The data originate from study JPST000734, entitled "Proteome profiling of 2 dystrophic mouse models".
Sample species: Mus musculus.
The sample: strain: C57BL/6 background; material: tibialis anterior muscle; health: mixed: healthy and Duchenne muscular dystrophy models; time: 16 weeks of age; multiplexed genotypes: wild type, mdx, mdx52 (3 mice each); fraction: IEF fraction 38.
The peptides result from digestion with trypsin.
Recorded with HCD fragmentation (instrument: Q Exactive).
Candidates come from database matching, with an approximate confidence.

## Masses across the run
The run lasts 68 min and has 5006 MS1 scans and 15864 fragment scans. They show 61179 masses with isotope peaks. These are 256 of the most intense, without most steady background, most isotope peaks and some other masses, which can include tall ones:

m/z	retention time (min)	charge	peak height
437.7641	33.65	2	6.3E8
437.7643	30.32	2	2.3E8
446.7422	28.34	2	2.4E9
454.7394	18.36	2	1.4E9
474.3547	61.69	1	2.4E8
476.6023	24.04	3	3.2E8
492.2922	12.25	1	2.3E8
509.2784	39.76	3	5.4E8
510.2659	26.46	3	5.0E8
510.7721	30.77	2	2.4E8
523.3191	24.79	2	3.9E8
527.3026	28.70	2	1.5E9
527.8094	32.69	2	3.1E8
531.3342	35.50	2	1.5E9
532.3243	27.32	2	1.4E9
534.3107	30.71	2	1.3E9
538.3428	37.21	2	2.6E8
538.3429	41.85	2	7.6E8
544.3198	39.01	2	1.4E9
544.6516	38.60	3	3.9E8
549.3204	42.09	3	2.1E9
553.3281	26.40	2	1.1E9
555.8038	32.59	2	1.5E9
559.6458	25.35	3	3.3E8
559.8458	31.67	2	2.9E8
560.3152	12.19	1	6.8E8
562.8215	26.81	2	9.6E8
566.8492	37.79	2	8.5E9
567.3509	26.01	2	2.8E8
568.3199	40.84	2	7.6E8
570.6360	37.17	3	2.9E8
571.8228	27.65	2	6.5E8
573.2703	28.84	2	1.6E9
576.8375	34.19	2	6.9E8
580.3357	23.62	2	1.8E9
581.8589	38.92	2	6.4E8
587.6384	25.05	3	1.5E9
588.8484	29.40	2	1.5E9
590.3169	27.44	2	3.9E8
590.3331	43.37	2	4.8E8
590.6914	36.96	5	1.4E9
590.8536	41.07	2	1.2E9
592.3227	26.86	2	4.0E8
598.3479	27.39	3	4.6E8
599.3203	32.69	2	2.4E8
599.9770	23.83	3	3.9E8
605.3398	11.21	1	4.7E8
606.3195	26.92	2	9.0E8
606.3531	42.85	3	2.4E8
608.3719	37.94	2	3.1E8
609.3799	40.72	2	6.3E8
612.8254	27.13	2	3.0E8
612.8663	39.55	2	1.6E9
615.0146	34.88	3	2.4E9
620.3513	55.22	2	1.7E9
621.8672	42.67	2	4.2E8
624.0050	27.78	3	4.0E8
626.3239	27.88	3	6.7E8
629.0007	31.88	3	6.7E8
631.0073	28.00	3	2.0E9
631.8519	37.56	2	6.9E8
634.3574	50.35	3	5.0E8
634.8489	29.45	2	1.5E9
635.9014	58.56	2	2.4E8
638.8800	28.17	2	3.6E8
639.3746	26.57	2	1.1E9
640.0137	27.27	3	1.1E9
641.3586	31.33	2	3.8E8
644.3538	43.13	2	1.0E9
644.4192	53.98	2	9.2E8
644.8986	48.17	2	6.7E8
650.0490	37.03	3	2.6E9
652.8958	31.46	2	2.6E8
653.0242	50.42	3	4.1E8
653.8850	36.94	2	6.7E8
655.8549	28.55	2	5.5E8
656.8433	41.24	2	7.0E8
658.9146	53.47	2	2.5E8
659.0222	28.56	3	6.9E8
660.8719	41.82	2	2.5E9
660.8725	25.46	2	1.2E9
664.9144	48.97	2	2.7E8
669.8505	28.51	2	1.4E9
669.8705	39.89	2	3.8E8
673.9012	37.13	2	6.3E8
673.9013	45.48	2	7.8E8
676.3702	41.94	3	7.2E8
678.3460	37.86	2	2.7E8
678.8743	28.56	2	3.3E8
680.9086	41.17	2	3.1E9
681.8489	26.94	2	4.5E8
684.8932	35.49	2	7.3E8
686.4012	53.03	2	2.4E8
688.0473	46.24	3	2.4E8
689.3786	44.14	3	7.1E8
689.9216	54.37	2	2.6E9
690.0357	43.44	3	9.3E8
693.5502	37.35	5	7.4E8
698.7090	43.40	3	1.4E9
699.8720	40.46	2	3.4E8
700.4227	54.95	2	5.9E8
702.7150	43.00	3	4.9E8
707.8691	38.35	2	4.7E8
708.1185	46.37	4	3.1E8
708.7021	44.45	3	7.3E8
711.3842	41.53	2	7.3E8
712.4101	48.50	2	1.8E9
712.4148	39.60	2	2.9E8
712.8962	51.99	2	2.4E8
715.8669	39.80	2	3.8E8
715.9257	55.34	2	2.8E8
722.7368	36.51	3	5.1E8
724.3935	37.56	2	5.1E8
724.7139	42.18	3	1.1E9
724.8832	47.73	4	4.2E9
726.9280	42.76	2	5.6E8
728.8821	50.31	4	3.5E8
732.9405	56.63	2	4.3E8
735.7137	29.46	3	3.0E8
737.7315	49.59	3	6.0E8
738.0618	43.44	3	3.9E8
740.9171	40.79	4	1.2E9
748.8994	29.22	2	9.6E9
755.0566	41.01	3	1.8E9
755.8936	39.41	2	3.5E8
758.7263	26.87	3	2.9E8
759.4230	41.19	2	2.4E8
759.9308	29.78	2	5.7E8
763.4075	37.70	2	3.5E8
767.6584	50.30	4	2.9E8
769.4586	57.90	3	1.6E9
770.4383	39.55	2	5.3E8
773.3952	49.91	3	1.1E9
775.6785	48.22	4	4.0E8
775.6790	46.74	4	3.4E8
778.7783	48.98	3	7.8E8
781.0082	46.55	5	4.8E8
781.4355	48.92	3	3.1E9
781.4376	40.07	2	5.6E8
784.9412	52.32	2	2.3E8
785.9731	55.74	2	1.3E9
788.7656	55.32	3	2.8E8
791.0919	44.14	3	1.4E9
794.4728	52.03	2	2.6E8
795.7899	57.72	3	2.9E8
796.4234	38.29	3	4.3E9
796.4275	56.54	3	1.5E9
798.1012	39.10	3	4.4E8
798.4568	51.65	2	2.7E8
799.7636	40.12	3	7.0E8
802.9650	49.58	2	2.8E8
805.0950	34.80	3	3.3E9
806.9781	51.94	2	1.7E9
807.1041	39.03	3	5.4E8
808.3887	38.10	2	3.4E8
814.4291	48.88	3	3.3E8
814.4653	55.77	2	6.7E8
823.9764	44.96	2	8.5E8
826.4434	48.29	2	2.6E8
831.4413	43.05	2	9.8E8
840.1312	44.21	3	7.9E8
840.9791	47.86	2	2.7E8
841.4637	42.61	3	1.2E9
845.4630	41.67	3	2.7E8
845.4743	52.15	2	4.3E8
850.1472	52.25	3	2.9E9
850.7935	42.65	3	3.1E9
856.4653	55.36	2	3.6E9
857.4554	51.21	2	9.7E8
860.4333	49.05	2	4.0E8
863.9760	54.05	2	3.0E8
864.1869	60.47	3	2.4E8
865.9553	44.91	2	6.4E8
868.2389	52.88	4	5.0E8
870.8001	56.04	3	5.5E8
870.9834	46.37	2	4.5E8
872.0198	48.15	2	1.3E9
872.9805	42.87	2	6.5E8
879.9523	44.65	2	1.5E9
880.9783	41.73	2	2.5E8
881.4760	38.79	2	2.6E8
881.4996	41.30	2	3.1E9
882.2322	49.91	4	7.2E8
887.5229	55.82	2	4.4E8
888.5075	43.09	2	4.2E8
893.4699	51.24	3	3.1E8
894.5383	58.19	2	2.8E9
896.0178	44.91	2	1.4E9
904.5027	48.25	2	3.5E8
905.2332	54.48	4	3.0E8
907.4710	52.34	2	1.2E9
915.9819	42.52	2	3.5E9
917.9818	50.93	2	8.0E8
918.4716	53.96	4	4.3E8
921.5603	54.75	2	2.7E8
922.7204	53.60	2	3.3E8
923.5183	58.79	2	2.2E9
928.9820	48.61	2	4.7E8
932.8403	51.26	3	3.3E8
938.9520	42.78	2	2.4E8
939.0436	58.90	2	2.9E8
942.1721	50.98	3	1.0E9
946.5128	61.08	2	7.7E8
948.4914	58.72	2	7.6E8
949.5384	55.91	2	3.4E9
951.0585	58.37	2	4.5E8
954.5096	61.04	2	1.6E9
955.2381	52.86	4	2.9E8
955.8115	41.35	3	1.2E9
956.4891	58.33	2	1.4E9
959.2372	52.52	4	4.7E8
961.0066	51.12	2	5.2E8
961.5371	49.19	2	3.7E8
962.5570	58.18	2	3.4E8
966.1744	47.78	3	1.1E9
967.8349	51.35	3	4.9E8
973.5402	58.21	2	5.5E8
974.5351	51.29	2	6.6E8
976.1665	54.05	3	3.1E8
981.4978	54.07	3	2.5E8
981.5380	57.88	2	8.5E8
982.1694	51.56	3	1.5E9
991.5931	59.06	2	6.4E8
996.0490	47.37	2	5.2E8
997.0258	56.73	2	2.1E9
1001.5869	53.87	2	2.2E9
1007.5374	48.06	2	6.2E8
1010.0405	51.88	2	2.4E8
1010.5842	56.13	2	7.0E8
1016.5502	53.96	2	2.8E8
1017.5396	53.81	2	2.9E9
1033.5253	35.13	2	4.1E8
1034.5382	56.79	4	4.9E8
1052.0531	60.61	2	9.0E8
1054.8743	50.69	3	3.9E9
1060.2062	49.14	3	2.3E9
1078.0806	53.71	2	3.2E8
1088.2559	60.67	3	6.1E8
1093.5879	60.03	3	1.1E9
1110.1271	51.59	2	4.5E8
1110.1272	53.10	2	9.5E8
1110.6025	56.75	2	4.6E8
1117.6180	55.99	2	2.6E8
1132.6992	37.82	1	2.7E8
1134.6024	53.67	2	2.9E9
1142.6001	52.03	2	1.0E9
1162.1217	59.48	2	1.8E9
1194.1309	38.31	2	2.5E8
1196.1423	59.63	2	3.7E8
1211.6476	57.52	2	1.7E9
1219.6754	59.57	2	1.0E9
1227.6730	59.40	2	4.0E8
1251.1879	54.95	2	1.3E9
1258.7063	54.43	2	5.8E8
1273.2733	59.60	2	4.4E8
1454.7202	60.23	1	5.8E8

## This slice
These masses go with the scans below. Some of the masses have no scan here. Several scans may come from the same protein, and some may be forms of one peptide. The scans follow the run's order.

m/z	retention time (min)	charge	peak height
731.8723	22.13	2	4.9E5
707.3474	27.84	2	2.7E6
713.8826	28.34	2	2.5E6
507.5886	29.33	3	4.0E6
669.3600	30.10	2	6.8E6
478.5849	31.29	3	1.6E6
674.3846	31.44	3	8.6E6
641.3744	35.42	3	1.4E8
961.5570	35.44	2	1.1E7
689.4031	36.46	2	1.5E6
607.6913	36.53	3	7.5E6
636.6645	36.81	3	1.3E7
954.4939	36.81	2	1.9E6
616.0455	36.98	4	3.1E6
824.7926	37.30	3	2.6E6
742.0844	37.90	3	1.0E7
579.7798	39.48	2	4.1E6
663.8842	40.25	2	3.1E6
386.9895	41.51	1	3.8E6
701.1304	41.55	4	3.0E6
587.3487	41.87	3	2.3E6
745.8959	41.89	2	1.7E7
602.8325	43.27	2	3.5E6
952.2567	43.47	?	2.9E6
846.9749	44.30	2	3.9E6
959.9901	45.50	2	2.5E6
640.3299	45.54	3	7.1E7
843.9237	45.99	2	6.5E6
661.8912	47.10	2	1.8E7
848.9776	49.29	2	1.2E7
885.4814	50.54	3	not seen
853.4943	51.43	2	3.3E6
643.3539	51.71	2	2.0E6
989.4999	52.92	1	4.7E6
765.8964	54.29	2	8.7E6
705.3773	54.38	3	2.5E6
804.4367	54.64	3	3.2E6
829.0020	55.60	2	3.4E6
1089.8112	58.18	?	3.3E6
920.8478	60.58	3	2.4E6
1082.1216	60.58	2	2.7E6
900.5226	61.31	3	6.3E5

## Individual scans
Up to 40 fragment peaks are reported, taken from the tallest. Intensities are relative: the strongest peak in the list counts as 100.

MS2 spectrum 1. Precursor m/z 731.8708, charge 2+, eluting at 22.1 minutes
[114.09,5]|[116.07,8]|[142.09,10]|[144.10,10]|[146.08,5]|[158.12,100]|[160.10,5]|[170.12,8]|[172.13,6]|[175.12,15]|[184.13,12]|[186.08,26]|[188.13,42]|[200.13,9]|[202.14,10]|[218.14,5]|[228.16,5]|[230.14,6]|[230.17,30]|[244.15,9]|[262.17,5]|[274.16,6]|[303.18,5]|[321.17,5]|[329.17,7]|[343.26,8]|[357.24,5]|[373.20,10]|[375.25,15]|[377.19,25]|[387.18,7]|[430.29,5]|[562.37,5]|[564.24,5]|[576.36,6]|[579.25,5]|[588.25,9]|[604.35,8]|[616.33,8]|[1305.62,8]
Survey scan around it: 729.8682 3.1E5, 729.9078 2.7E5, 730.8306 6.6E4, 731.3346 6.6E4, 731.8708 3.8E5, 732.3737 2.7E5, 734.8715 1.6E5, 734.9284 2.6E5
Top hit: (tmt)-LSSSPGEQASDR
Conf.: 90%
Explained peaks: 175.12 y1, 230.17 whole tag, 343.26 b1, 430.29 b2, 576.36 a4, 604.35 b4

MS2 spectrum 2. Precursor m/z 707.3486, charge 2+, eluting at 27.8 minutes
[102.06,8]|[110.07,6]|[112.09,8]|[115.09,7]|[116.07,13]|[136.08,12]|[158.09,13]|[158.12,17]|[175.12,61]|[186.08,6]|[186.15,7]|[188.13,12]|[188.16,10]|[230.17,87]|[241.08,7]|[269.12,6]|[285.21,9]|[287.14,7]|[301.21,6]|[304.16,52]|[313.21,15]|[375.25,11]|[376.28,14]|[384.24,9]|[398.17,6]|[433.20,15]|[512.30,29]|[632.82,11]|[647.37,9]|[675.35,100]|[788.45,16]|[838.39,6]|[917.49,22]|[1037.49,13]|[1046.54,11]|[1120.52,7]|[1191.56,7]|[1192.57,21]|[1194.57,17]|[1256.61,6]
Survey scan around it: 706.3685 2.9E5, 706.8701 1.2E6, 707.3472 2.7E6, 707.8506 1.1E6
Top hit: (tmt)-M(ox)AQYLEEER
Conf.: 99%
Explained peaks: 102.06 immonium E, 112.09 immonium R-NH3, 136.08 immonium Y, 158.09 y1-NH3, 175.12 y1, 230.17 whole tag, 287.14 y2-NH3, 304.16 y2, 384.24 b2-CH4SO, 433.20 y3, 512.30 b3-CH4SO, 675.35 prec-CH4SO^2+, 788.45 b5-CH4SO, 838.39 y6, 917.49 b6-CH4SO, 1037.49 y8, 1046.54 b7-CH4SO

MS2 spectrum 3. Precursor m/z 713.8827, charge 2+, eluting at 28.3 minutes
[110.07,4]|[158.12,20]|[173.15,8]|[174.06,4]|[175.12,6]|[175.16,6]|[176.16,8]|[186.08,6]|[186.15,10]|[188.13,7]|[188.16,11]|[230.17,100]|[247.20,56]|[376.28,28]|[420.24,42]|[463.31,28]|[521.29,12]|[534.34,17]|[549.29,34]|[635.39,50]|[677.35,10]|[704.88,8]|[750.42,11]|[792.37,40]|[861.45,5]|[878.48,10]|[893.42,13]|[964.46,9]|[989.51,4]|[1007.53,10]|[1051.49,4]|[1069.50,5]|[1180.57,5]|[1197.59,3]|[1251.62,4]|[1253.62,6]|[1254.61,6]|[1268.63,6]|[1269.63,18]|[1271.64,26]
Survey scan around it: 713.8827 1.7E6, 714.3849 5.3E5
Top hit: (tmt)-W(kyn)EQDTASK(tmt)
Conf.: 90%
Explained peaks: 230.17 whole tag, 376.28 y1, 420.24 b1, 463.31 y2, 521.29 a2, 534.34 y3, 549.29 b2, 635.39 y4, 677.35 b3, 704.88 prec-H2O^2+, 750.42 y5, 792.37 b4, 861.45 y6-NH3, 878.48 y6, 893.42 b5, 964.46 b6, 989.51 y7-H2O, 1007.53 y7, 1051.49 b7

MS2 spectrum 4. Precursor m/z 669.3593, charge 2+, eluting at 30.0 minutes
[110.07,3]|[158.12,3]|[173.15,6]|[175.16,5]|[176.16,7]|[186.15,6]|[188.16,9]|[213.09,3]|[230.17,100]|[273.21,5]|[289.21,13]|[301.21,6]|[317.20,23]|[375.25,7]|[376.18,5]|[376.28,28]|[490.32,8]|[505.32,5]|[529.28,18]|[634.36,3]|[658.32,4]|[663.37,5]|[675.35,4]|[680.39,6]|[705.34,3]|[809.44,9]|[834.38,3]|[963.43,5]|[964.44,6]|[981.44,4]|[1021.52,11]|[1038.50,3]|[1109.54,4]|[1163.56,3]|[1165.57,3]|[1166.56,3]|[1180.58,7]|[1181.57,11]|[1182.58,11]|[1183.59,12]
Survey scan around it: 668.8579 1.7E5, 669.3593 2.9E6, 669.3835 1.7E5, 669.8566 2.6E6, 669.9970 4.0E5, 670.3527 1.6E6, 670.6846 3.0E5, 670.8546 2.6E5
Top hit: (tmt)-SPDEW(kyn)NK(tmt)
Conf.: 90%
Explained peaks: 230.17 whole tag, 289.21 a1, 317.20 b1, 376.28 y1, 490.32 y2, 529.28 b3, 658.32 b4, 663.37 y3-NH3, 680.39 y3, 809.44 y4, 1021.52 y6

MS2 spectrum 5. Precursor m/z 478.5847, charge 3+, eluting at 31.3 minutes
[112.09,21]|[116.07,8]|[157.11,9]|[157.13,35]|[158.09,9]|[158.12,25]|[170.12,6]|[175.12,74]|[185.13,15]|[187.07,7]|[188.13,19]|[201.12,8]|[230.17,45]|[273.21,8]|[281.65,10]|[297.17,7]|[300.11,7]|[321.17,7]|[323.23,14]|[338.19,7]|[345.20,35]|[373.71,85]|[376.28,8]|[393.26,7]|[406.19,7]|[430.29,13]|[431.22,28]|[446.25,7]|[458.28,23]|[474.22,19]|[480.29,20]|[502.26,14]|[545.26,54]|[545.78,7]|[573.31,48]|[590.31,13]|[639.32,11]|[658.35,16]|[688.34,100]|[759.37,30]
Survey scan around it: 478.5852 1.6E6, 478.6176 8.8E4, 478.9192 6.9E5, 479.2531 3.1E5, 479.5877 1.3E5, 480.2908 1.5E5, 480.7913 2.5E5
Top hit: (tmt)-DLDDALAC(cam)RR
Conf.: 99%
Explained peaks: 112.09 immonium R-NH3, 157.11 y1-H2O, 157.13 int. AL-CO, 158.09 y1-NH3, 175.12 y1, 185.13 int. AL, 187.07 int. DA, 230.17 whole tag, 281.65 y4^2+, 338.19 y5^2+, 345.20 b1, 373.71 y6^2+, 430.29 a2, 431.22 y7^2+, 458.28 b2, 474.22 y3-NH3, 545.26 y4-NH3, 573.31 b3, 658.35 y5-NH3, 688.34 b4, 759.37 b5

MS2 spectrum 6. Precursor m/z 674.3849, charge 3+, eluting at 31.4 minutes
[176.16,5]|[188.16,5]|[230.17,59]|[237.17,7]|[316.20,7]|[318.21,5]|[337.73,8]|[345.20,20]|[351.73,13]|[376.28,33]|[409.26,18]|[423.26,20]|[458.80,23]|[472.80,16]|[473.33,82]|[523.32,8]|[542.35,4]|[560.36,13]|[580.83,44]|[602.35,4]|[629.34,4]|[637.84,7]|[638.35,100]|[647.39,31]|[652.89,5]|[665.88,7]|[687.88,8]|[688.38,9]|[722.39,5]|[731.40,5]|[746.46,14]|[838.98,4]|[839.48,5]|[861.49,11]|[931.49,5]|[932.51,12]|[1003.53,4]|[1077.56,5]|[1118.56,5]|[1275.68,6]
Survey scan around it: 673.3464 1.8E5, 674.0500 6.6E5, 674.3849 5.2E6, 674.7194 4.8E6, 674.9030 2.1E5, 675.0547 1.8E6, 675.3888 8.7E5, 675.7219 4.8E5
Top hit: (tmt)-DK(tmt)E(me)VTDDVSSPK(tmt)
Conf.: 90%
Explained peaks: 230.17 whole tag, 237.17 y2^2+, 345.20 b1, 351.73 b2^2+, 376.28 y1, 423.26 b3^2+, 472.80 b4^2+, 473.33 y2, 523.32 b5^2+, 542.35 y3-H2O, 560.36 y3, 580.83 b6^2+, 629.34 b7-H2O^2+, 638.35 b7^2+, 647.39 y4, 687.88 b8^2+, 688.38 b8^2+ isotope, 722.39 b9-H2O^2+, 731.40 b9^2+, 746.46 y5, 838.98 y11^2+, 839.48 y11^2+ isotope, 861.49 y6, 1077.56 y8, 1275.68 b7

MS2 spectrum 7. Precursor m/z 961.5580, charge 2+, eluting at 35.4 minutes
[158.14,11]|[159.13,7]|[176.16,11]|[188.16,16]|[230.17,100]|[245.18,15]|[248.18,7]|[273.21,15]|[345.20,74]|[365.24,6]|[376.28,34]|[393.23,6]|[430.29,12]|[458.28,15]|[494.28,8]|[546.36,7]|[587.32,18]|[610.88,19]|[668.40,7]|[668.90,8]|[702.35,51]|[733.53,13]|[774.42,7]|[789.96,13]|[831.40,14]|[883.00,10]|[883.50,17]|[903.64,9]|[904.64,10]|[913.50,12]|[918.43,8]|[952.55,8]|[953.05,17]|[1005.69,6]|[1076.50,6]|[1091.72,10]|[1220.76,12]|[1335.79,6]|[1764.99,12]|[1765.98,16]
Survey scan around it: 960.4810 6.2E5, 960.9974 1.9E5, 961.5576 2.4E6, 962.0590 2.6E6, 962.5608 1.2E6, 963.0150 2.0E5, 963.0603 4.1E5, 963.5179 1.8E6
Top hit: (tmt)-DIEDESTGLK(tmt)K(tmt)
Conf.: 99%
Explained peaks: 230.17 whole tag, 345.20 b1, 376.28 y1, 430.29 a2, 458.28 b2, 546.36 y6^2+, 587.32 b3, 610.88 y7^2+, 668.40 y8^2+, 668.90 y8^2+ isotope, 702.35 b4, 733.53 y2, 831.40 b5, 903.64 y4, 904.64 y4 isotope, 918.43 b6, 952.55 prec-H2O^2+, 953.05 prec-NH3^2+, 1076.50 b8, 1091.72 y6, 1220.76 y7, 1335.79 y8

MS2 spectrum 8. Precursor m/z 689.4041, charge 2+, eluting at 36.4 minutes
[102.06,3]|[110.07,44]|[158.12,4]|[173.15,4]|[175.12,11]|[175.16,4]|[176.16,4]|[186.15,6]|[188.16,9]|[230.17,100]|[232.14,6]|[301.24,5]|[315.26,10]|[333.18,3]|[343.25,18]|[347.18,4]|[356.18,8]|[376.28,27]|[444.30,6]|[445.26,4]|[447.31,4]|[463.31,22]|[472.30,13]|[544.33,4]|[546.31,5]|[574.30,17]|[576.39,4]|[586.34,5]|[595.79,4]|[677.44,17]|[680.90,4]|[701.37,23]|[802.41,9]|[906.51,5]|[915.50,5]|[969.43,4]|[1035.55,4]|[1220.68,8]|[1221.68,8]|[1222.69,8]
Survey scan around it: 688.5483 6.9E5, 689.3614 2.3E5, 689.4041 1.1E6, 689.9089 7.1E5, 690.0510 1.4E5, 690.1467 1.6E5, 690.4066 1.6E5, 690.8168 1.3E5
Top hit: (tmt)-LENDTISK(tmt)
Conf.: 99%
Explained peaks: 102.06 immonium E, 230.17 whole tag, 315.26 a1, 343.25 b1, 376.28 y1, 444.30 a2, 463.31 y2, 472.30 b2, 576.39 y3, 586.34 b3, 677.44 y4, 680.90 prec-NH3^2+, 701.37 b4, 802.41 b5, 906.51 y6, 915.50 b6, 1035.55 y7

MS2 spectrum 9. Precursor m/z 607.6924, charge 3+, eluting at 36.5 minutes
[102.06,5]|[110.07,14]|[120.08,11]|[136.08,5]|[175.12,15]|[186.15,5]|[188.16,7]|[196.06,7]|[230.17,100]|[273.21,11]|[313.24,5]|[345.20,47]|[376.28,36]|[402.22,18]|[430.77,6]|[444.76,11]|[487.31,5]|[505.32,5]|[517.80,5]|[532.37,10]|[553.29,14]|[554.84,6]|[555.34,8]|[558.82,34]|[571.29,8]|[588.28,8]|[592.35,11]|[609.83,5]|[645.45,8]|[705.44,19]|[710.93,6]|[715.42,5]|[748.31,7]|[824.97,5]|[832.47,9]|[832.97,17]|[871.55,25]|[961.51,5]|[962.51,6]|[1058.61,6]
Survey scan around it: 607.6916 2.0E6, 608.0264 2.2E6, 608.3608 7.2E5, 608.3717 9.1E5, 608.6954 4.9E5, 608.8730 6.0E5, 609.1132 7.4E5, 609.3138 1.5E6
Top hit: no confident match

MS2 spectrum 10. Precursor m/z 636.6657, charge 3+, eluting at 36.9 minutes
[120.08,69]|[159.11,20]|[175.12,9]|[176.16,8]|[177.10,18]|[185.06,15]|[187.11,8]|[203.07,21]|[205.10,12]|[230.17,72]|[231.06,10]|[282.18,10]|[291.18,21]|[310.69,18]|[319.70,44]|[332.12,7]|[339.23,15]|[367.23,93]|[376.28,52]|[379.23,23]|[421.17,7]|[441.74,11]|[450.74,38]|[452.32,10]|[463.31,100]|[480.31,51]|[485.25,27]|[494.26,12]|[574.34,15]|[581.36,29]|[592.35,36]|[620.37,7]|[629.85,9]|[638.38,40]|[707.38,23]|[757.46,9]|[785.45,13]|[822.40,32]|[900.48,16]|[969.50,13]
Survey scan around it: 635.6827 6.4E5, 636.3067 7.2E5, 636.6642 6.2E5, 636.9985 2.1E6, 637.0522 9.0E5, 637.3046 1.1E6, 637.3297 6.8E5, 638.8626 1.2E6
Top hit: (tmt)-HITGFDSVDDESK(tmt)
Conf.: 99%
Explained peaks: 120.08 immonium F, 159.11 int. SV-CO, 177.10 int. GF-CO, 185.06 int. DS-H2O, 187.11 int. SV, 203.07 int. DS, 205.10 int. GF, 230.17 whole tag, 231.06 int. DD, 282.18 b3-H2O^2+, 291.18 b3^2+, 310.69 b4-H2O^2+, 319.70 b4^2+, 339.23 a1, 367.23 b1, 376.28 y1, 421.17 int. TGFD, 441.74 b6-H2O^2+, 450.74 b6^2+, 452.32 a2, 463.31 y2, 480.31 b2, 485.25 b7-H2O^2+, 494.26 b7^2+, 574.34 y3-H2O, 581.36 b3, 592.35 y3, 620.37 b4-H2O, 638.38 b4, 707.38 y4, 757.46 a5, 785.45 b5, 822.40 y5, 900.48 b6, 969.50 b7-H2O

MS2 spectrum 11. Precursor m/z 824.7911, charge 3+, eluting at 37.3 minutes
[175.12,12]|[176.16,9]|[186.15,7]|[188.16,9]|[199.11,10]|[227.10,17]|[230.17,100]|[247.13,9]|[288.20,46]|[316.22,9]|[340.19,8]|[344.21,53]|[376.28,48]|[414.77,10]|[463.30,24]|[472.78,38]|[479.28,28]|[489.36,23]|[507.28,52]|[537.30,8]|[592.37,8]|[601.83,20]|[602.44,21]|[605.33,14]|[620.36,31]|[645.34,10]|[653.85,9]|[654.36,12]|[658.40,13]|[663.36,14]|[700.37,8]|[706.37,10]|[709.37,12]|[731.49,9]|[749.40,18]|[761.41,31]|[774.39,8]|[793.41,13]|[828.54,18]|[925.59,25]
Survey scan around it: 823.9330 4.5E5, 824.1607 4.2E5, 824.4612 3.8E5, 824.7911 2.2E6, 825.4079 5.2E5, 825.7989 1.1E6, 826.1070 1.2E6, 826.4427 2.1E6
Top hit: (tmt)-K(tmt)NQDEESQEPPELLK(tmt) with an M+1 precursor
Conf.: 85%
Explained peaks: 230.17 whole tag, 340.19 int. PEL, 376.28 y1, 414.77 y5^2+, 463.30 y6^2+, 472.78 b4^2+, 489.36 y2, 537.30 b5^2+, 601.83 b6^2+, 602.44 y3, 645.34 b7^2+, 700.37 b8-H2O^2+, 709.37 b8^2+, 731.49 y4, 828.54 y5, 925.59 y6

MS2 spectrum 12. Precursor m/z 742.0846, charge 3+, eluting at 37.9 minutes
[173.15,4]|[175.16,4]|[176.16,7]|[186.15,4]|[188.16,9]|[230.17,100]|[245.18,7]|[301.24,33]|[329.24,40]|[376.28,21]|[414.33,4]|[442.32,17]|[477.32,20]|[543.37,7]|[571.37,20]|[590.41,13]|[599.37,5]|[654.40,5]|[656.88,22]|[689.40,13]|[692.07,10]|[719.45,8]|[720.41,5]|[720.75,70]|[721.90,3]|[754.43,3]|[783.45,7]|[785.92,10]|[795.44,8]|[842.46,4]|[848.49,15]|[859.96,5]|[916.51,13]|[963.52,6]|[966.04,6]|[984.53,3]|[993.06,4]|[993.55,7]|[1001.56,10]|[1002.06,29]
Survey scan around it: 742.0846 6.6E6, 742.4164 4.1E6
Top hit: (tmt)-VLEM(ox)EGK(tmt)DEEITK(tmt)
Conf.: 99%
Explained peaks: 230.17 whole tag, 301.24 a1, 329.24 b1, 376.28 y1, 414.33 a2, 442.32 b2, 477.32 y2, 543.37 a3, 571.37 b3, 590.41 y3, 654.40 b4-CH4SO, 689.40 y8^2+, 719.45 y4, 720.75 prec-CH4SO^3+, 783.45 b5-CH4SO, 848.49 y5, 963.52 y6

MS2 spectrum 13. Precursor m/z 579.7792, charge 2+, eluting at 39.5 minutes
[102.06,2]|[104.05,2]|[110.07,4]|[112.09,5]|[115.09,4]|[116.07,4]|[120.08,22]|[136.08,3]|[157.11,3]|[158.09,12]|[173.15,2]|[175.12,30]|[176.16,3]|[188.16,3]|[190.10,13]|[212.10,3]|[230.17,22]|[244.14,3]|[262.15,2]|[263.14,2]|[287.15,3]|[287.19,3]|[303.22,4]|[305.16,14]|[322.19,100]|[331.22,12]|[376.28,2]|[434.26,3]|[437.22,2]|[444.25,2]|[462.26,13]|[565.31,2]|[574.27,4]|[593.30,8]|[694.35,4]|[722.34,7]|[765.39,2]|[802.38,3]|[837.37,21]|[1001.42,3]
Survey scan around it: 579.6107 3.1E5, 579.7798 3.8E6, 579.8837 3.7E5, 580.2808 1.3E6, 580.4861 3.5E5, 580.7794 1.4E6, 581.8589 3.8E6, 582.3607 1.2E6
Top hit: (tmt)-TMMEDFR
Conf.: 99%
Explained peaks: 102.06 immonium E, 104.05 immonium M, 112.09 immonium R-NH3, 120.08 immonium F, 157.11 y1-H2O, 158.09 y1-NH3, 175.12 y1, 230.17 whole tag, 303.22 a1, 305.16 y2-NH3, 322.19 y2, 331.22 b1, 434.26 a2, 437.22 y3, 444.25 b2-H2O, 462.26 b2, 565.31 a3, 593.30 b3, 694.35 a4, 722.34 b4, 837.37 b5

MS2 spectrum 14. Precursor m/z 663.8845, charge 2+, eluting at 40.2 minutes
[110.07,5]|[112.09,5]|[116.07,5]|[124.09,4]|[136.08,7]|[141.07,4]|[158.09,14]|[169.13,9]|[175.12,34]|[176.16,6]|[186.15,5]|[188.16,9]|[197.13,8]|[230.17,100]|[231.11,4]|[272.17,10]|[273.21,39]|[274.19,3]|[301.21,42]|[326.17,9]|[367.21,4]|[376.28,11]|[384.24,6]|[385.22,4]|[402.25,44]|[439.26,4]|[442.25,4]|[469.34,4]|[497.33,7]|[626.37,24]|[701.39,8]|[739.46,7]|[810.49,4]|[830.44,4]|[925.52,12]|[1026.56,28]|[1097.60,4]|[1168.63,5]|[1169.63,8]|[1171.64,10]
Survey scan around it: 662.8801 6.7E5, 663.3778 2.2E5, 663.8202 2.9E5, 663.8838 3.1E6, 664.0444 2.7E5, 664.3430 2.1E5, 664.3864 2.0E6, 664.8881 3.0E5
Top hit: (tmt)-APVELADQVR
Conf.: 99%
Explained peaks: 112.09 immonium R-NH3, 158.09 y1-NH3, 169.13 int. PV-CO, 175.12 y1, 197.13 int. PV, 230.17 whole tag, 273.21 a1, 274.19 y2, 301.21 b1, 326.17 int. PVE, 384.24 y3-H2O, 385.22 y3-NH3, 402.25 y3, 439.26 int. PVEL, 469.34 a3, 497.33 b3, 626.37 b4, 701.39 y6, 739.46 b5, 810.49 b6, 830.44 y7, 925.52 b7, 1026.56 y9

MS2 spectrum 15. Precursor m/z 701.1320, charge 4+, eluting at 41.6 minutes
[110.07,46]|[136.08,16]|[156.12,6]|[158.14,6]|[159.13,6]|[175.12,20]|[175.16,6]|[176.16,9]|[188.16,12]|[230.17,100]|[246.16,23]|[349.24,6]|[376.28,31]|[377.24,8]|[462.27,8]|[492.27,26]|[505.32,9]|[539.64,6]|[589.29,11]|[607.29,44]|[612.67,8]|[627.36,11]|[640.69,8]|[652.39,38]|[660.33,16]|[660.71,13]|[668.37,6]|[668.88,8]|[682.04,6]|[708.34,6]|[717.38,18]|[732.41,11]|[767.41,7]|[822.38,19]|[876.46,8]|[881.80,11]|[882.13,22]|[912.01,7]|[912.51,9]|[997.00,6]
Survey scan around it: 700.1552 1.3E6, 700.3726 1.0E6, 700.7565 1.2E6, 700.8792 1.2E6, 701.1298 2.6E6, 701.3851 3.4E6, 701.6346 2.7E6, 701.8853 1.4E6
Top hit: (tmt)-FDDTNPE(me)K(tmt)EK(tmt)EDFEK(tmt)
Conf.: 40%
Lower-ranked matches: (tmt)-FDDTNPEK(tmt)E(me)K(tmt)EDFEK(tmt) (40%); (tmt)-FDDTNPEK(tmt)EK(tmt)E(me)DFEK(tmt) (5%)
Explained peaks for the first candidate: 230.17 whole tag, 349.24 a1, 376.28 y1, 377.24 b1, 492.27 b2, 505.32 y2, 607.29 b3, 627.36 y6^2+, 652.39 y3, 660.71 y10^3+, 708.34 b4, 717.38 b12^3+, 732.41 y12^3+, 767.41 y4, 822.38 b5

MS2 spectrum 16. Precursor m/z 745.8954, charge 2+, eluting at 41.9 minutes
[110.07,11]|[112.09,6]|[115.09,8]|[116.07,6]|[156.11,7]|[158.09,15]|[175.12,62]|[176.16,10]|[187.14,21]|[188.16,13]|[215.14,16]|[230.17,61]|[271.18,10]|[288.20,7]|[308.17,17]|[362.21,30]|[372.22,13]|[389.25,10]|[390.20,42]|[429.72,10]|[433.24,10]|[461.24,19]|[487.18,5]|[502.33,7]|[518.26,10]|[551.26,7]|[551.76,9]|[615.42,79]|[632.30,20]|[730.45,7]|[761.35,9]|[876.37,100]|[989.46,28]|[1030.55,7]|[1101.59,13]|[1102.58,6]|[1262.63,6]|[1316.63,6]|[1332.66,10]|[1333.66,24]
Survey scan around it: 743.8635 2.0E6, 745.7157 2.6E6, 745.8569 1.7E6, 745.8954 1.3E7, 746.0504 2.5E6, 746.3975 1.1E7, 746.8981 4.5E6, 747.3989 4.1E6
Top hit: (tmt)-C(cam)AGNEDIITLR
Conf.: 99%
Explained peaks: 112.09 immonium R-NH3, 158.09 y1-NH3, 175.12 y1, 187.14 int. IT-CO, 215.14 int. IT, 230.17 whole tag, 271.18 y2-NH3, 288.20 y2, 362.21 a1, 372.22 y3-NH3, 389.25 y3, 390.20 b1, 433.24 a2, 461.24 b2, 502.33 y4, 518.26 b3, 615.42 y5, 632.30 b4, 730.45 y6, 761.35 b5, 876.37 b6, 989.46 b7, 1030.55 y9, 1101.59 y10

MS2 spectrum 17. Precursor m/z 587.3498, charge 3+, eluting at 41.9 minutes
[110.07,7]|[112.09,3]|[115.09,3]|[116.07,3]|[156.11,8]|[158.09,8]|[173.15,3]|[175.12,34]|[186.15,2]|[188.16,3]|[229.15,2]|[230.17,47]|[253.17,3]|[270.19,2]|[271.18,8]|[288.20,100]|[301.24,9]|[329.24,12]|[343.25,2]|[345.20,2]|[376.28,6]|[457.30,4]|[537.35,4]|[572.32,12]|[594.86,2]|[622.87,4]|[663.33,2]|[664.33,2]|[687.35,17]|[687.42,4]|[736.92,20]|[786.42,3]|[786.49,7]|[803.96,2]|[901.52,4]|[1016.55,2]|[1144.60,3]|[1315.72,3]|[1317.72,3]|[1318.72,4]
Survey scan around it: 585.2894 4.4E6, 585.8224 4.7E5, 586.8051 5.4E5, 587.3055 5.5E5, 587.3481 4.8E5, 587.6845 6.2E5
Top hit: (tmt)-VQDDVTK(tmt)LDLR
Conf.: 99%
Explained peaks: 112.09 immonium R-NH3, 158.09 y1-NH3, 175.12 y1, 230.17 whole tag, 270.19 y2-H2O, 271.18 y2-NH3, 288.20 y2, 301.24 a1, 329.24 b1, 457.30 b2, 537.35 y7^2+, 572.32 b3, 594.86 y8^2+, 622.87 b7^2+, 687.35 b4, 687.42 int. TK(tmt)LD, 736.92 b9^2+, 786.42 b5

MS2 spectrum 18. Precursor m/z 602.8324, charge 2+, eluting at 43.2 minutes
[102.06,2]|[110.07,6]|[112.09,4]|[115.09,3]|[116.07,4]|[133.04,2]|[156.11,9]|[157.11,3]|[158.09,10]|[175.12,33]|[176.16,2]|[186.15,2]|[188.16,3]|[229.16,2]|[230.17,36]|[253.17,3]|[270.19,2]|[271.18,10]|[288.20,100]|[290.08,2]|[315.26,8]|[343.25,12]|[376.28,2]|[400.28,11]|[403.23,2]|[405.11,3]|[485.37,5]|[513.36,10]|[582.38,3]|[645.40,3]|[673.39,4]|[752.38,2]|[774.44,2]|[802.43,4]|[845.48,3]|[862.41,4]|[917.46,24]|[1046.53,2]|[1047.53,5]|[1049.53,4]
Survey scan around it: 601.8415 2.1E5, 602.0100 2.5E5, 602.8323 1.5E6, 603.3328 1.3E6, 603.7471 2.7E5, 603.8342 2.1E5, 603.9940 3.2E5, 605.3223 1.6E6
Top hit: (tmt)-LGLC(cam)EDLR
Conf.: 99%
Explained peaks: 102.06 immonium E, 112.09 immonium R-NH3, 133.04 immonium C(cam), 157.11 y1-H2O, 158.09 y1-NH3, 175.12 y1, 230.17 whole tag, 270.19 y2-H2O, 271.18 y2-NH3, 288.20 y2, 290.08 int. C(cam)E, 315.26 a1, 343.25 b1, 400.28 b2, 403.23 y3, 405.11 int. C(cam)ED, 485.37 a3, 513.36 b3, 645.40 a4, 673.39 b4, 774.44 a5, 802.43 b5, 862.41 y7, 917.46 b6

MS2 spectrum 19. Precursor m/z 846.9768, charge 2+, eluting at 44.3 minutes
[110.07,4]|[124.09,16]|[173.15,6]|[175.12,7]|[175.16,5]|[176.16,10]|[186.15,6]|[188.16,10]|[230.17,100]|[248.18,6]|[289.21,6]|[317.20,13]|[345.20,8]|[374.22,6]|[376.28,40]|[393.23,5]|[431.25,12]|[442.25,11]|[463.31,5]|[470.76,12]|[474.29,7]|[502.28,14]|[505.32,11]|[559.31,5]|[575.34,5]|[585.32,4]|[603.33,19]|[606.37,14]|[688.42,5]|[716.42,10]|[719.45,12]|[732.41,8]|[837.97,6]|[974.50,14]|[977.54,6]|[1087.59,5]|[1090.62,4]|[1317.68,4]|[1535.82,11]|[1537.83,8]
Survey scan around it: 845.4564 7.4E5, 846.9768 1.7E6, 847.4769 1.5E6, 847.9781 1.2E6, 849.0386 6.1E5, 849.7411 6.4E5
Top hit: (tmt)-SGGATIEELTEK(tmt)
Conf.: 99%
Explained peaks: 230.17 whole tag, 289.21 a1, 317.20 b1, 374.22 b2, 376.28 y1, 431.25 b3, 474.29 a4, 502.28 b4, 505.32 y2, 575.34 a5, 585.32 b5-H2O, 603.33 b5, 606.37 y3, 688.42 a6, 716.42 b6, 719.45 y4, 837.97 prec-H2O^2+, 974.50 b8, 977.54 y6, 1087.59 b9, 1090.62 y7, 1317.68 b11

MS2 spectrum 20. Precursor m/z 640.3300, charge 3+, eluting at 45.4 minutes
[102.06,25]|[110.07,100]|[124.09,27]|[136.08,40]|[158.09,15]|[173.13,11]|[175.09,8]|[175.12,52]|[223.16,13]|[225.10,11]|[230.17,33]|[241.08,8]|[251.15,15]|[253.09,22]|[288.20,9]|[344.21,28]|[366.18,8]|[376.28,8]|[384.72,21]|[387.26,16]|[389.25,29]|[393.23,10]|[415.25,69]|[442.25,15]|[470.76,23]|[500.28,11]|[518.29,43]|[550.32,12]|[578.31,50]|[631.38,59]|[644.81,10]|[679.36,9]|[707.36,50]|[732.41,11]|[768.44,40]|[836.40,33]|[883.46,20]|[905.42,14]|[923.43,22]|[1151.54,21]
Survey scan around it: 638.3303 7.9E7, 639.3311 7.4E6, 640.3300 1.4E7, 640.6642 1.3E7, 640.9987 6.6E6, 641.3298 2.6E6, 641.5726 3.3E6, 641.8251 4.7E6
Top hit: (tmt)-NAYEESLDHLETLR
Conf.: 99%
Explained peaks: 102.06 immonium E, 110.07 immonium H, 136.08 immonium Y, 158.09 y1-NH3, 175.12 y1, 223.16 int. HL-CO, 225.10 int. DH-CO, 230.17 whole tag, 251.15 int. HL, 253.09 int. DH, 288.20 y2, 344.21 b1, 366.18 int. LDH, 384.72 y6^2+, 387.26 a2, 389.25 y3, 415.25 b2, 500.28 y4-H2O, 518.29 y4, 550.32 a3, 578.31 b3, 631.38 y5, 644.81 b9^2+, 679.36 a4, 707.36 b4, 768.44 y6, 836.40 b5, 883.46 y7, 905.42 b6-H2O, 923.43 b6, 1151.54 b8

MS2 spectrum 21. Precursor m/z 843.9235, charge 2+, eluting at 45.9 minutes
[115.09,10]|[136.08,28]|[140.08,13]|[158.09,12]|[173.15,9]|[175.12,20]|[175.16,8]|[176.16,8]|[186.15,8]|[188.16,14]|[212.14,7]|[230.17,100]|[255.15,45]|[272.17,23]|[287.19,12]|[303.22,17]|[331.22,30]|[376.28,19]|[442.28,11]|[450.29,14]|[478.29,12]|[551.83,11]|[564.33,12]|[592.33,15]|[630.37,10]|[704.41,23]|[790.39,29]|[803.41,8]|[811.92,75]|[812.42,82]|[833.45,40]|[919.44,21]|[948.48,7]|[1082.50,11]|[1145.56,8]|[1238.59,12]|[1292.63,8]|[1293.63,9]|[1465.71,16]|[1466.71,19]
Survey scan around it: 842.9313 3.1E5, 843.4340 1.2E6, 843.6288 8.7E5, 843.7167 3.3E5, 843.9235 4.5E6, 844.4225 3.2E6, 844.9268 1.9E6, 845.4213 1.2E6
Top hit: (tmt)-TFNM(ox)DEYVGLPR
Conf.: 99%
Explained peaks: 136.08 immonium Y, 158.09 y1-NH3, 175.12 y1, 230.17 whole tag, 255.15 y2-NH3, 272.17 y2, 303.22 a1, 331.22 b1, 442.28 y4, 450.29 a2, 478.29 b2, 564.33 a3, 592.33 b3, 704.41 y6, 790.39 b5-CH4SO, 811.92 prec-CH4SO^2+, 812.42 prec-CH4SO^2+ isotope, 833.45 y7, 919.44 b6-CH4SO, 948.48 y8, 1082.50 b7-CH4SO, 1145.56 y10-CH4SO, 1238.59 b9-CH4SO, 1292.63 y11-CH4SO, 1293.63 y11-CH4SO isotope

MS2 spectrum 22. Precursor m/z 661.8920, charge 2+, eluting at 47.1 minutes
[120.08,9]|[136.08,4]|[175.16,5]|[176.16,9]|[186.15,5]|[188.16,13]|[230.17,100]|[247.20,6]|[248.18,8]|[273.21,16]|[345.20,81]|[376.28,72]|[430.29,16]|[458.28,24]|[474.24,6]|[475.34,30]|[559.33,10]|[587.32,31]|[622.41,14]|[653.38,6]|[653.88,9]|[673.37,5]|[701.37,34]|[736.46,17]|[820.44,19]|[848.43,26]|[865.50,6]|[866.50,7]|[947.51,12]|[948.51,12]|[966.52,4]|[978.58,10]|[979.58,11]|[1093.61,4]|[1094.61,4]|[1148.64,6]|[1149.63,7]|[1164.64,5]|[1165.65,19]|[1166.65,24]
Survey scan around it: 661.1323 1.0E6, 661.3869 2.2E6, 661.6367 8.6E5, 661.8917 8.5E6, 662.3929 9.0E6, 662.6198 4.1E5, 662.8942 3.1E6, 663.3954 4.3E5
Top hit: (tmt)-DLENFVK(tmt)
Conf.: 99%
Explained peaks: 120.08 immonium F, 230.17 whole tag, 345.20 b1, 376.28 y1, 430.29 a2, 458.28 b2, 475.34 y2, 559.33 a3, 587.32 b3, 622.41 y3, 653.38 prec-NH3^2+, 673.37 a4, 701.37 b4, 736.46 y4, 820.44 a5, 848.43 b5, 865.50 y5, 947.51 b6, 948.51 b6 isotope, 978.58 y6, 979.58 y6 isotope

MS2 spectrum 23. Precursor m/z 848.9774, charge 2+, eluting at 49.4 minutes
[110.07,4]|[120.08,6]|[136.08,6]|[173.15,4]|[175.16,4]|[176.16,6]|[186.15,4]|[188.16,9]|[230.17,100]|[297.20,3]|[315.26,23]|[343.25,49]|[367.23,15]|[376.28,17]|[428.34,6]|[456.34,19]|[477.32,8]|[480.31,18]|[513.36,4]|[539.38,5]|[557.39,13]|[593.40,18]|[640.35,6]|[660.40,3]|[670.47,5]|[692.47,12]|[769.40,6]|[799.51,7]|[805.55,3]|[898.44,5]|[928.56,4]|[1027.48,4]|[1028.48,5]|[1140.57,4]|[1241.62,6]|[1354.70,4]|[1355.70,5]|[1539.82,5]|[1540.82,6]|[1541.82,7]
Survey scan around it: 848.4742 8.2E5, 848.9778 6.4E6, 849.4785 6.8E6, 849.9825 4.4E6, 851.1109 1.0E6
Top hit: (tmt)-LITLEEEM(diox)TK(tmt)
Conf.: 90%
Explained peaks: 230.17 whole tag, 315.26 a1, 343.25 b1, 376.28 y1, 428.34 a2, 456.34 b2, 477.32 y2, 539.38 b3-H2O, 557.39 b3, 640.35 y3, 670.47 b4, 769.40 y4, 799.51 b5, 898.44 y5, 928.56 b6, 1027.48 y6, 1028.48 y6 isotope, 1140.57 y7, 1241.62 y8, 1354.70 y9, 1355.70 y9 isotope

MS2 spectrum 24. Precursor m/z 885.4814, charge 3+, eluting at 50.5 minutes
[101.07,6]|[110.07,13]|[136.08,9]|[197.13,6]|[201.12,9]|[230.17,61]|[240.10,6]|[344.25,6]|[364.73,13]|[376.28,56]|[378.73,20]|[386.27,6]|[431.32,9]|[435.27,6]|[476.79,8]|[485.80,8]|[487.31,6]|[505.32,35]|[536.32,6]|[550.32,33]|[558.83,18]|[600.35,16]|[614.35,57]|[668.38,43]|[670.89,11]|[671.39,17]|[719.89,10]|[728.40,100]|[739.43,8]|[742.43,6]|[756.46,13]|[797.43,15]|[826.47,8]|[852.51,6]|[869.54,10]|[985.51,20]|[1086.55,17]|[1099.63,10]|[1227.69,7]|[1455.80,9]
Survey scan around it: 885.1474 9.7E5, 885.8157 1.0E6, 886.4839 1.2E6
Top hit: (tmt)-RIQEITEQLDITTSEYEK(tmt)
Conf.: 99%
Explained peaks: 101.07 immonium Q, 136.08 immonium Y, 230.17 whole tag, 376.28 y1, 378.73 b4^2+, 386.27 b1, 435.27 b5^2+, 476.79 b6-H2O^2+, 485.80 b6^2+, 487.31 y2-H2O, 505.32 y2, 550.32 b7^2+, 614.35 b8^2+, 668.38 y3, 670.89 b9^2+, 671.39 b9^2+ isotope, 719.89 b10-NH3^2+, 728.40 b10^2+, 739.43 b4-NH3, 756.46 b4, 797.43 y4, 826.47 b12-H2O^2+, 852.51 b5-NH3, 869.54 b5, 985.51 y6, 1086.55 y7, 1099.63 b7, 1227.69 b8, 1455.80 b10

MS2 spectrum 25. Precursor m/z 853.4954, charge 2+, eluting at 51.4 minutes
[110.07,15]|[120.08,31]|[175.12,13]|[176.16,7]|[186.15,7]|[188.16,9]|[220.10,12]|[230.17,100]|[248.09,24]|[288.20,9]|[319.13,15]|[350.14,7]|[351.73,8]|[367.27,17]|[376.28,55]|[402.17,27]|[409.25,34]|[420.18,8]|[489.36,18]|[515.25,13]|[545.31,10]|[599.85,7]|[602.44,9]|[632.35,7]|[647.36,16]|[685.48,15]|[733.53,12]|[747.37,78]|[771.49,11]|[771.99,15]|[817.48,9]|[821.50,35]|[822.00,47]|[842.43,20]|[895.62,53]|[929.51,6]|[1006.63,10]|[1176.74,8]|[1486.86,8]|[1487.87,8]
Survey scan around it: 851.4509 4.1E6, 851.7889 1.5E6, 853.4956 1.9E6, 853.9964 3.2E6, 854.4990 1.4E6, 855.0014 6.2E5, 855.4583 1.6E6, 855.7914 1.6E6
Top hit: (tmt)-SK(succ)SDPIM(ox)LLK(tmt)
Conf.: 85%
Lower-ranked matches: (tmt)-SK(succ)SDP(ox)IMLLK(tmt) (5%)
Explained peaks for the first candidate: 230.17 whole tag, 376.28 y1, 489.36 y2, 545.31 b2, 602.44 y3, 632.35 b3, 685.48 y4-CH4SO, 747.37 b4, 821.50 prec-CH4SO^2+, 822.00 prec-CH4SO^2+ isotope, 895.62 y6-CH4SO

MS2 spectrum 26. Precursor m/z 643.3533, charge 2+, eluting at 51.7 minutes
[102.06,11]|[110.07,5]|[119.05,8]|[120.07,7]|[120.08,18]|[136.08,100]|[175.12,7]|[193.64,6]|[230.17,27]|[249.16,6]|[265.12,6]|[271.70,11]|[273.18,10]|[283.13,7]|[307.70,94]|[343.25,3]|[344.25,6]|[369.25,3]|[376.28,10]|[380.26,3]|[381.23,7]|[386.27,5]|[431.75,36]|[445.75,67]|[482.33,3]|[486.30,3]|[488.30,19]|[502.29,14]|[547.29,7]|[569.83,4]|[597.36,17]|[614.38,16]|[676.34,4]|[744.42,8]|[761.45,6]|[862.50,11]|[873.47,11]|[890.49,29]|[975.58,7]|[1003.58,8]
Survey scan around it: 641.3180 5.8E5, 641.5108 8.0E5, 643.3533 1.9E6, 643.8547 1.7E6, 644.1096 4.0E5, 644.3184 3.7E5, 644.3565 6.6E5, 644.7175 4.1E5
Top hit: (tmt)-RIDFELYT
Conf.: 99%
Explained peaks: 102.06 y1-H2O, 120.07 y1, 120.08 immonium F, 136.08 immonium Y, 230.17 whole tag, 265.12 y2-H2O, 283.13 y2, 381.23 b4^2+, 386.27 b1, 445.75 b5^2+, 482.33 b2-NH3, 502.29 b6^2+, 597.36 b3-NH3, 614.38 b3, 744.42 b4-NH3, 761.45 b4, 862.50 a5, 873.47 b5-NH3, 890.49 b5, 975.58 a6, 1003.58 b6

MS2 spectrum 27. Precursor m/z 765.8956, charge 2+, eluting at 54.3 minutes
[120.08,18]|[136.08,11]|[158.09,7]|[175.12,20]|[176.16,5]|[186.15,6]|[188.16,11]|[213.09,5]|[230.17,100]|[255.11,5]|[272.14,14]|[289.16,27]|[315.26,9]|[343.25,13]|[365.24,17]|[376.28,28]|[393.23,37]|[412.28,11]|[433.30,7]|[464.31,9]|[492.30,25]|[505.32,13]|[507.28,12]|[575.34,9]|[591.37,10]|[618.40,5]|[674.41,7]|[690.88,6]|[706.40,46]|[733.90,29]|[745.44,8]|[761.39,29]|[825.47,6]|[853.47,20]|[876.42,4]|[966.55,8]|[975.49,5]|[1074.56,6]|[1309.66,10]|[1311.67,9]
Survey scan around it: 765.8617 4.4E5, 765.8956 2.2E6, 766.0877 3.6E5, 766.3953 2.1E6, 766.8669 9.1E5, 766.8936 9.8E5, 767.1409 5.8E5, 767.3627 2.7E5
Top hit: (tmt)-YVVDFLM(ox)ENR
Conf.: 99%
Explained peaks: 120.08 immonium F, 136.08 immonium Y, 158.09 y1-NH3, 175.12 y1, 230.17 whole tag, 272.14 y2-NH3, 289.16 y2, 365.24 a1, 393.23 b1, 464.31 a2, 492.30 b2, 591.37 b3, 706.40 b4, 733.90 prec-CH4SO^2+, 761.39 y6-CH4SO, 825.47 a5, 853.47 b5, 876.42 y7-CH4SO, 966.55 b6, 975.49 y8-CH4SO, 1074.56 y9-CH4SO

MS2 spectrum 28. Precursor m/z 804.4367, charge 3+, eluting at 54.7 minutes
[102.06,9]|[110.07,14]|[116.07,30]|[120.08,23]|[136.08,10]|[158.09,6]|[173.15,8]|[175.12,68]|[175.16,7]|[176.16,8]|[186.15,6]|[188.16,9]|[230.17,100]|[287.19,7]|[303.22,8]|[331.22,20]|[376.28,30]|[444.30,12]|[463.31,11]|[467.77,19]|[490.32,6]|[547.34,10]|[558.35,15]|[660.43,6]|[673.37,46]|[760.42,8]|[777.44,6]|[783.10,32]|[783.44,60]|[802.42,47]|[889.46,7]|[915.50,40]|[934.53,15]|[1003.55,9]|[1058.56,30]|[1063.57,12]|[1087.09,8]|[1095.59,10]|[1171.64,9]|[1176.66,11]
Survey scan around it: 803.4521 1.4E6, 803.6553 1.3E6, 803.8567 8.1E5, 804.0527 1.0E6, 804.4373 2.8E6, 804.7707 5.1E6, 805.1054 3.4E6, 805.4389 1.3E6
Top hit: (tmt)-TLNDELE(me)IIEGM(ox)K(tmt)FDR
Conf.: 90%
Explained peaks: 102.06 immonium E, 120.08 immonium F, 158.09 y1-NH3, 175.12 y1, 230.17 whole tag, 303.22 a1, 331.22 b1, 444.30 b2, 558.35 b3, 673.37 b4, 777.44 y4-NH3, 783.10 prec-CH4SO^3+, 783.44 prec-CH4SO^3+ isotope, 802.42 b5, 915.50 b6, 934.53 y6-CH4SO, 1058.56 b7, 1063.57 y7-CH4SO, 1171.64 b8, 1176.66 y8-CH4SO

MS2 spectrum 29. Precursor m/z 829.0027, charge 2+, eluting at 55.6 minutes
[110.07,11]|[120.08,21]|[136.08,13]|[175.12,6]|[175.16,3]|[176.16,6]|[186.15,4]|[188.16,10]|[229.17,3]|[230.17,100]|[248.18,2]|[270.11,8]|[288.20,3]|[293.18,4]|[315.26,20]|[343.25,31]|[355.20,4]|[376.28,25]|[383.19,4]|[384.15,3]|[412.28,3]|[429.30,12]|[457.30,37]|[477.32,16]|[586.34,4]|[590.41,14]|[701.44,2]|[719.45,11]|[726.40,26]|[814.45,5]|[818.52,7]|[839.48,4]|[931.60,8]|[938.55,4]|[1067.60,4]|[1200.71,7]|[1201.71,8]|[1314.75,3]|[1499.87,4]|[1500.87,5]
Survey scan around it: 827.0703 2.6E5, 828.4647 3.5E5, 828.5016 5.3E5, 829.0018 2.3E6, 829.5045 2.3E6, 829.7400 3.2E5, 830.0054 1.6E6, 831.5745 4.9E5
Top hit: (tmt)-LNPGDIVELTK(tmt)
Conf.: 99%
Explained peaks: 230.17 whole tag, 270.11 int. PGD, 315.26 a1, 343.25 b1, 376.28 y1, 383.19 int. PGDI, 384.15 int. NPGD, 429.30 a2, 457.30 b2, 477.32 y2, 590.41 y3, 701.44 y4-H2O, 719.45 y4, 726.40 b5, 818.52 y5, 839.48 b6, 931.60 y6, 938.55 b7, 1067.60 b8, 1200.71 y9, 1201.71 y9 isotope, 1314.75 y10

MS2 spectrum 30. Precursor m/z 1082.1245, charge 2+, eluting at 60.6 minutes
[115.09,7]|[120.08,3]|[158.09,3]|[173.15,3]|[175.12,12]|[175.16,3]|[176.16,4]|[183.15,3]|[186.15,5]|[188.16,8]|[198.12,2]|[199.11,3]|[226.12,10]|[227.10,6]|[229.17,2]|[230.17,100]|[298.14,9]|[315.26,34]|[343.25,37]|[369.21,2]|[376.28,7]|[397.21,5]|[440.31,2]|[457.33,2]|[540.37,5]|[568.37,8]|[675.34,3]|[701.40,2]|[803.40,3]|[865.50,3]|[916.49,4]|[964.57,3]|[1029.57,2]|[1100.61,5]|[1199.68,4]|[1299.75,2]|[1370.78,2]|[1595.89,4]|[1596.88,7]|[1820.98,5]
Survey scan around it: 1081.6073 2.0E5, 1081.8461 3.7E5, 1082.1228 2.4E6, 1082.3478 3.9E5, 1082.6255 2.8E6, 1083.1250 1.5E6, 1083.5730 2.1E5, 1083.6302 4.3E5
Top hit: (tmt)-LPQPEAVVALLQGVQTDR
Conf.: 99%
Explained peaks: 158.09 y1-NH3, 175.12 y1, 198.12 int. PQ-CO, 199.11 int. PE-CO, 226.12 int. PQ, 227.10 int. PE, 230.17 whole tag, 298.14 int. PEA, 315.26 a1, 343.25 b1, 397.21 int. PEAV, 440.31 b2, 540.37 a3, 568.37 b3, 675.34 y6, 803.40 y7, 865.50 b6, 916.49 y8, 964.57 b7, 1029.57 y9, 1100.61 y10, 1199.68 y11, 1595.89 y15, 1596.88 y15 isotope, 1820.98 y17

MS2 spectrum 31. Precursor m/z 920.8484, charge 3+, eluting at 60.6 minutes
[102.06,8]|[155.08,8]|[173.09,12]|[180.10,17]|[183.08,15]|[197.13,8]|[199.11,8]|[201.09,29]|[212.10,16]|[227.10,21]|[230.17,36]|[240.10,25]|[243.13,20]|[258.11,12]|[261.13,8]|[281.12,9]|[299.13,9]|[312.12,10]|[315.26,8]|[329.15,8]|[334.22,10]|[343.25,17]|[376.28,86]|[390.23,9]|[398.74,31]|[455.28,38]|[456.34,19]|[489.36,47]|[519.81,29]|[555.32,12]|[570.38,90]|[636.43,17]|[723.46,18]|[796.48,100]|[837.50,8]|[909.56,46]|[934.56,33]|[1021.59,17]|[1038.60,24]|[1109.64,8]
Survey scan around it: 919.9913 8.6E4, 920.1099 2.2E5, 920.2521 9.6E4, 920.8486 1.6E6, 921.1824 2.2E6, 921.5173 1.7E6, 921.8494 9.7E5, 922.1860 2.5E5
Top hit: (tmt)-LLNPEIEAEQILM(ox)SPNSFIK(tmt)
Conf.: 99%
Explained peaks: 102.06 immonium E, 173.09 int. EA-CO, 183.08 int. EA-H2O, 199.11 int. PE-CO, 201.09 int. EA, 212.10 int. NP, 227.10 int. PE, 230.17 whole tag, 240.10 int. EQ-H2O, 243.13 int. EI, 258.11 int. EQ, 261.13 int. LM(ox), 281.12 int. SPN-H2O, 299.13 int. SPN, 315.26 a1, 329.15 int. AEQ, 343.25 b1, 376.28 y1, 456.34 b2, 489.36 y2, 570.38 b3, 636.43 y3, 723.46 y4, 796.48 b5, 837.50 y5, 909.56 b6, 934.56 y6, 1021.59 y7, 1038.60 b7, 1109.64 b8

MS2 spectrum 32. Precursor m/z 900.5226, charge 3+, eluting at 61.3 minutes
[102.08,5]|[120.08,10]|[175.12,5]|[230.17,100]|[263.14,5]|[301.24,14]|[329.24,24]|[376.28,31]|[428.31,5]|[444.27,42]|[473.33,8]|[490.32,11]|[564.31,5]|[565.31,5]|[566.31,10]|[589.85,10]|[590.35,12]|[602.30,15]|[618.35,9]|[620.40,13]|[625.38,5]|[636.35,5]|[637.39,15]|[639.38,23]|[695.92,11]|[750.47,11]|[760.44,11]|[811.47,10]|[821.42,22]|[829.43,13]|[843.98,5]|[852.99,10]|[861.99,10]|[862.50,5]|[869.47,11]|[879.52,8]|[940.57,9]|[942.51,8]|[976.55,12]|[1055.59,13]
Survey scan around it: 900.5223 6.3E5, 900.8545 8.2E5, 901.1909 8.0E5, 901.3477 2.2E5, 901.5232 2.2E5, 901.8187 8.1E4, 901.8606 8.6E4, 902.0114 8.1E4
Top hit: (tmt)-VDYVDK(tmt)VLETTVEIFNK(tmt)
Conf.: 99%
Explained peaks: 120.08 immonium F, 230.17 whole tag, 263.14 int. YV, 301.24 a1, 329.24 b1, 376.28 y1, 444.27 b2, 490.32 y2, 589.85 b6^2+, 590.35 b6^2+ isotope, 637.39 y3, 639.38 b7^2+, 695.92 b8^2+, 750.47 y4, 760.44 b9^2+, 821.42 b5, 852.99 b11-NH3^2+, 879.52 y5

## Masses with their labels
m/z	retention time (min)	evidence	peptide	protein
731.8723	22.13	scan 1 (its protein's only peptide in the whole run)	(tmt)-LSSSPGEQASDR	Mdn1 (rests on one peptide)
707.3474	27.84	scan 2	(tmt)-M(ox)AQYLEEER	Ccdc6
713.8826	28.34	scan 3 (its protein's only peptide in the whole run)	(tmt)-W(kyn)EQDTASK(tmt)	Smtnl2 (rests on one peptide)
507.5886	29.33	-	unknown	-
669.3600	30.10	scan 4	(tmt)-SPDEW(kyn)NK(tmt)	Ampd1
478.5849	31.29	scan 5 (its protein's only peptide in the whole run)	(tmt)-DLDDALAC(cam)RR	Dis3l2 (rests on one peptide)
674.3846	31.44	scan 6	(tmt)-DK(tmt)E(me)VTDDVSSPK(tmt)	Trdn
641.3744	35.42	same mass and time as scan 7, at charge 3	(tmt)-DIEDESTGLK(tmt)K(tmt)	Serpinb1a (or a close relative)
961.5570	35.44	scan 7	(tmt)-DIEDESTGLK(tmt)K(tmt)	Serpinb1a (or a close relative)
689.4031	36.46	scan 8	(tmt)-LENDTISK(tmt)	Ccdc6
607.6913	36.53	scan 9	unknown	-
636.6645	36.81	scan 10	(tmt)-HITGFDSVDDESK(tmt)	Ampd1
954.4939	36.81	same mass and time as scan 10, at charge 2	(tmt)-HITGFDSVDDESK(tmt)	Ampd1
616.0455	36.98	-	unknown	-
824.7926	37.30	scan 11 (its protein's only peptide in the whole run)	(tmt)-K(tmt)NQDEESQEPPELLK(tmt) with an M+1 precursor	Abcf1 (rests on one peptide)
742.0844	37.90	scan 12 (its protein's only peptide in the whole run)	(tmt)-VLEM(ox)EGK(tmt)DEEITK(tmt)	Filip1 (rests on one peptide)
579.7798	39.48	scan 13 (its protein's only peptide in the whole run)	(tmt)-TMMEDFR	Eif3b (rests on one peptide)
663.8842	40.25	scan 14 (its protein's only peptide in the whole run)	(tmt)-APVELADQVR	Evc2 (rests on one peptide)
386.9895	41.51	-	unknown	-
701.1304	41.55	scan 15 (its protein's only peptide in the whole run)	(tmt)-FDDTNPE(me)K(tmt)EK(tmt)EDFEK(tmt) (site uncertain)	Eprs1 (rests on one peptide)
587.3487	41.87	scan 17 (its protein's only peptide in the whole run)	(tmt)-VQDDVTK(tmt)LDLR	Trnt1 (rests on one peptide)
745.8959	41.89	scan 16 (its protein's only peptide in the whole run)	(tmt)-C(cam)AGNEDIITLR	Pcna (rests on one peptide)
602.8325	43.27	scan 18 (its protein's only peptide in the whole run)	(tmt)-LGLC(cam)EDLR	Itgb4 (rests on one peptide)
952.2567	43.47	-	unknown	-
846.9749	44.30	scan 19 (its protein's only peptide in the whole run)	(tmt)-SGGATIEELTEK(tmt)	Son (rests on one peptide)
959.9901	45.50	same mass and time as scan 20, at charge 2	(tmt)-NAYEESLDHLETLR	Myh8
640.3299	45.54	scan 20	(tmt)-NAYEESLDHLETLR	Myh8
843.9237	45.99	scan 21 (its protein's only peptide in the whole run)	(tmt)-TFNM(ox)DEYVGLPR	Gnpda1 (or a close relative) (rests on one peptide)
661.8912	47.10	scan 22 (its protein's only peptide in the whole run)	(tmt)-DLENFVK(tmt)	Utrn (rests on one peptide)
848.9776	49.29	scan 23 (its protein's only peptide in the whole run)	(tmt)-LITLEEEM(diox)TK(tmt)	P4hb (rests on one peptide)
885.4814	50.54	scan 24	(tmt)-RIQEITEQLDITTSEYEK(tmt)	Hspd1
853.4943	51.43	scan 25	(tmt)-SK(succ)SDPIM(ox)LLK(tmt) (site uncertain)	Pdha1
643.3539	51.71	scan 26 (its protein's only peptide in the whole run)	(tmt)-RIDFELYT	Cd2bp2 (rests on one peptide)
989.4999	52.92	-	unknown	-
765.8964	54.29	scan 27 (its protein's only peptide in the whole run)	(tmt)-YVVDFLM(ox)ENR	Eif2b3 (rests on one peptide)
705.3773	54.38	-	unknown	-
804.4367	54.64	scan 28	(tmt)-TLNDELE(me)IIEGM(ox)K(tmt)FDR	Hspd1
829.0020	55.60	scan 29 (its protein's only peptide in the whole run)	(tmt)-LNPGDIVELTK(tmt)	Vav1 (rests on one peptide)
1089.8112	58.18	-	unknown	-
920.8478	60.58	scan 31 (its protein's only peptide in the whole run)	(tmt)-LLNPEIEAEQILM(ox)SPNSFIK(tmt)	Nup210 (rests on one peptide)
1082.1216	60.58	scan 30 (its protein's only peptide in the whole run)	(tmt)-LPQPEAVVALLQGVQTDR	Scrib (rests on one peptide)
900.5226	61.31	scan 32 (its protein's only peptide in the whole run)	(tmt)-VDYVDK(tmt)VLETTVEIFNK(tmt)	Vps35 (rests on one peptide)

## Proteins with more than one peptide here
- Scans 2 and 8: 2 peptides of Coiled-coil domain-containing protein 6 (Ccdc6, D3YZP9). These scans cover residues 174-181 and 280-288 of its 469 residues.
- Scans 4 and 10: 2 peptides of AMP deaminase 1 (Ampd1, Q3V1D3). These scans cover residues 430-436 and 503-515 of its 745 residues.
- Scans 24 and 28: 2 peptides of 60 kDa heat shock protein, mitochondrial (Hspd1, P63038). These scans cover residues 206-221 and 370-387 of its 573 residues.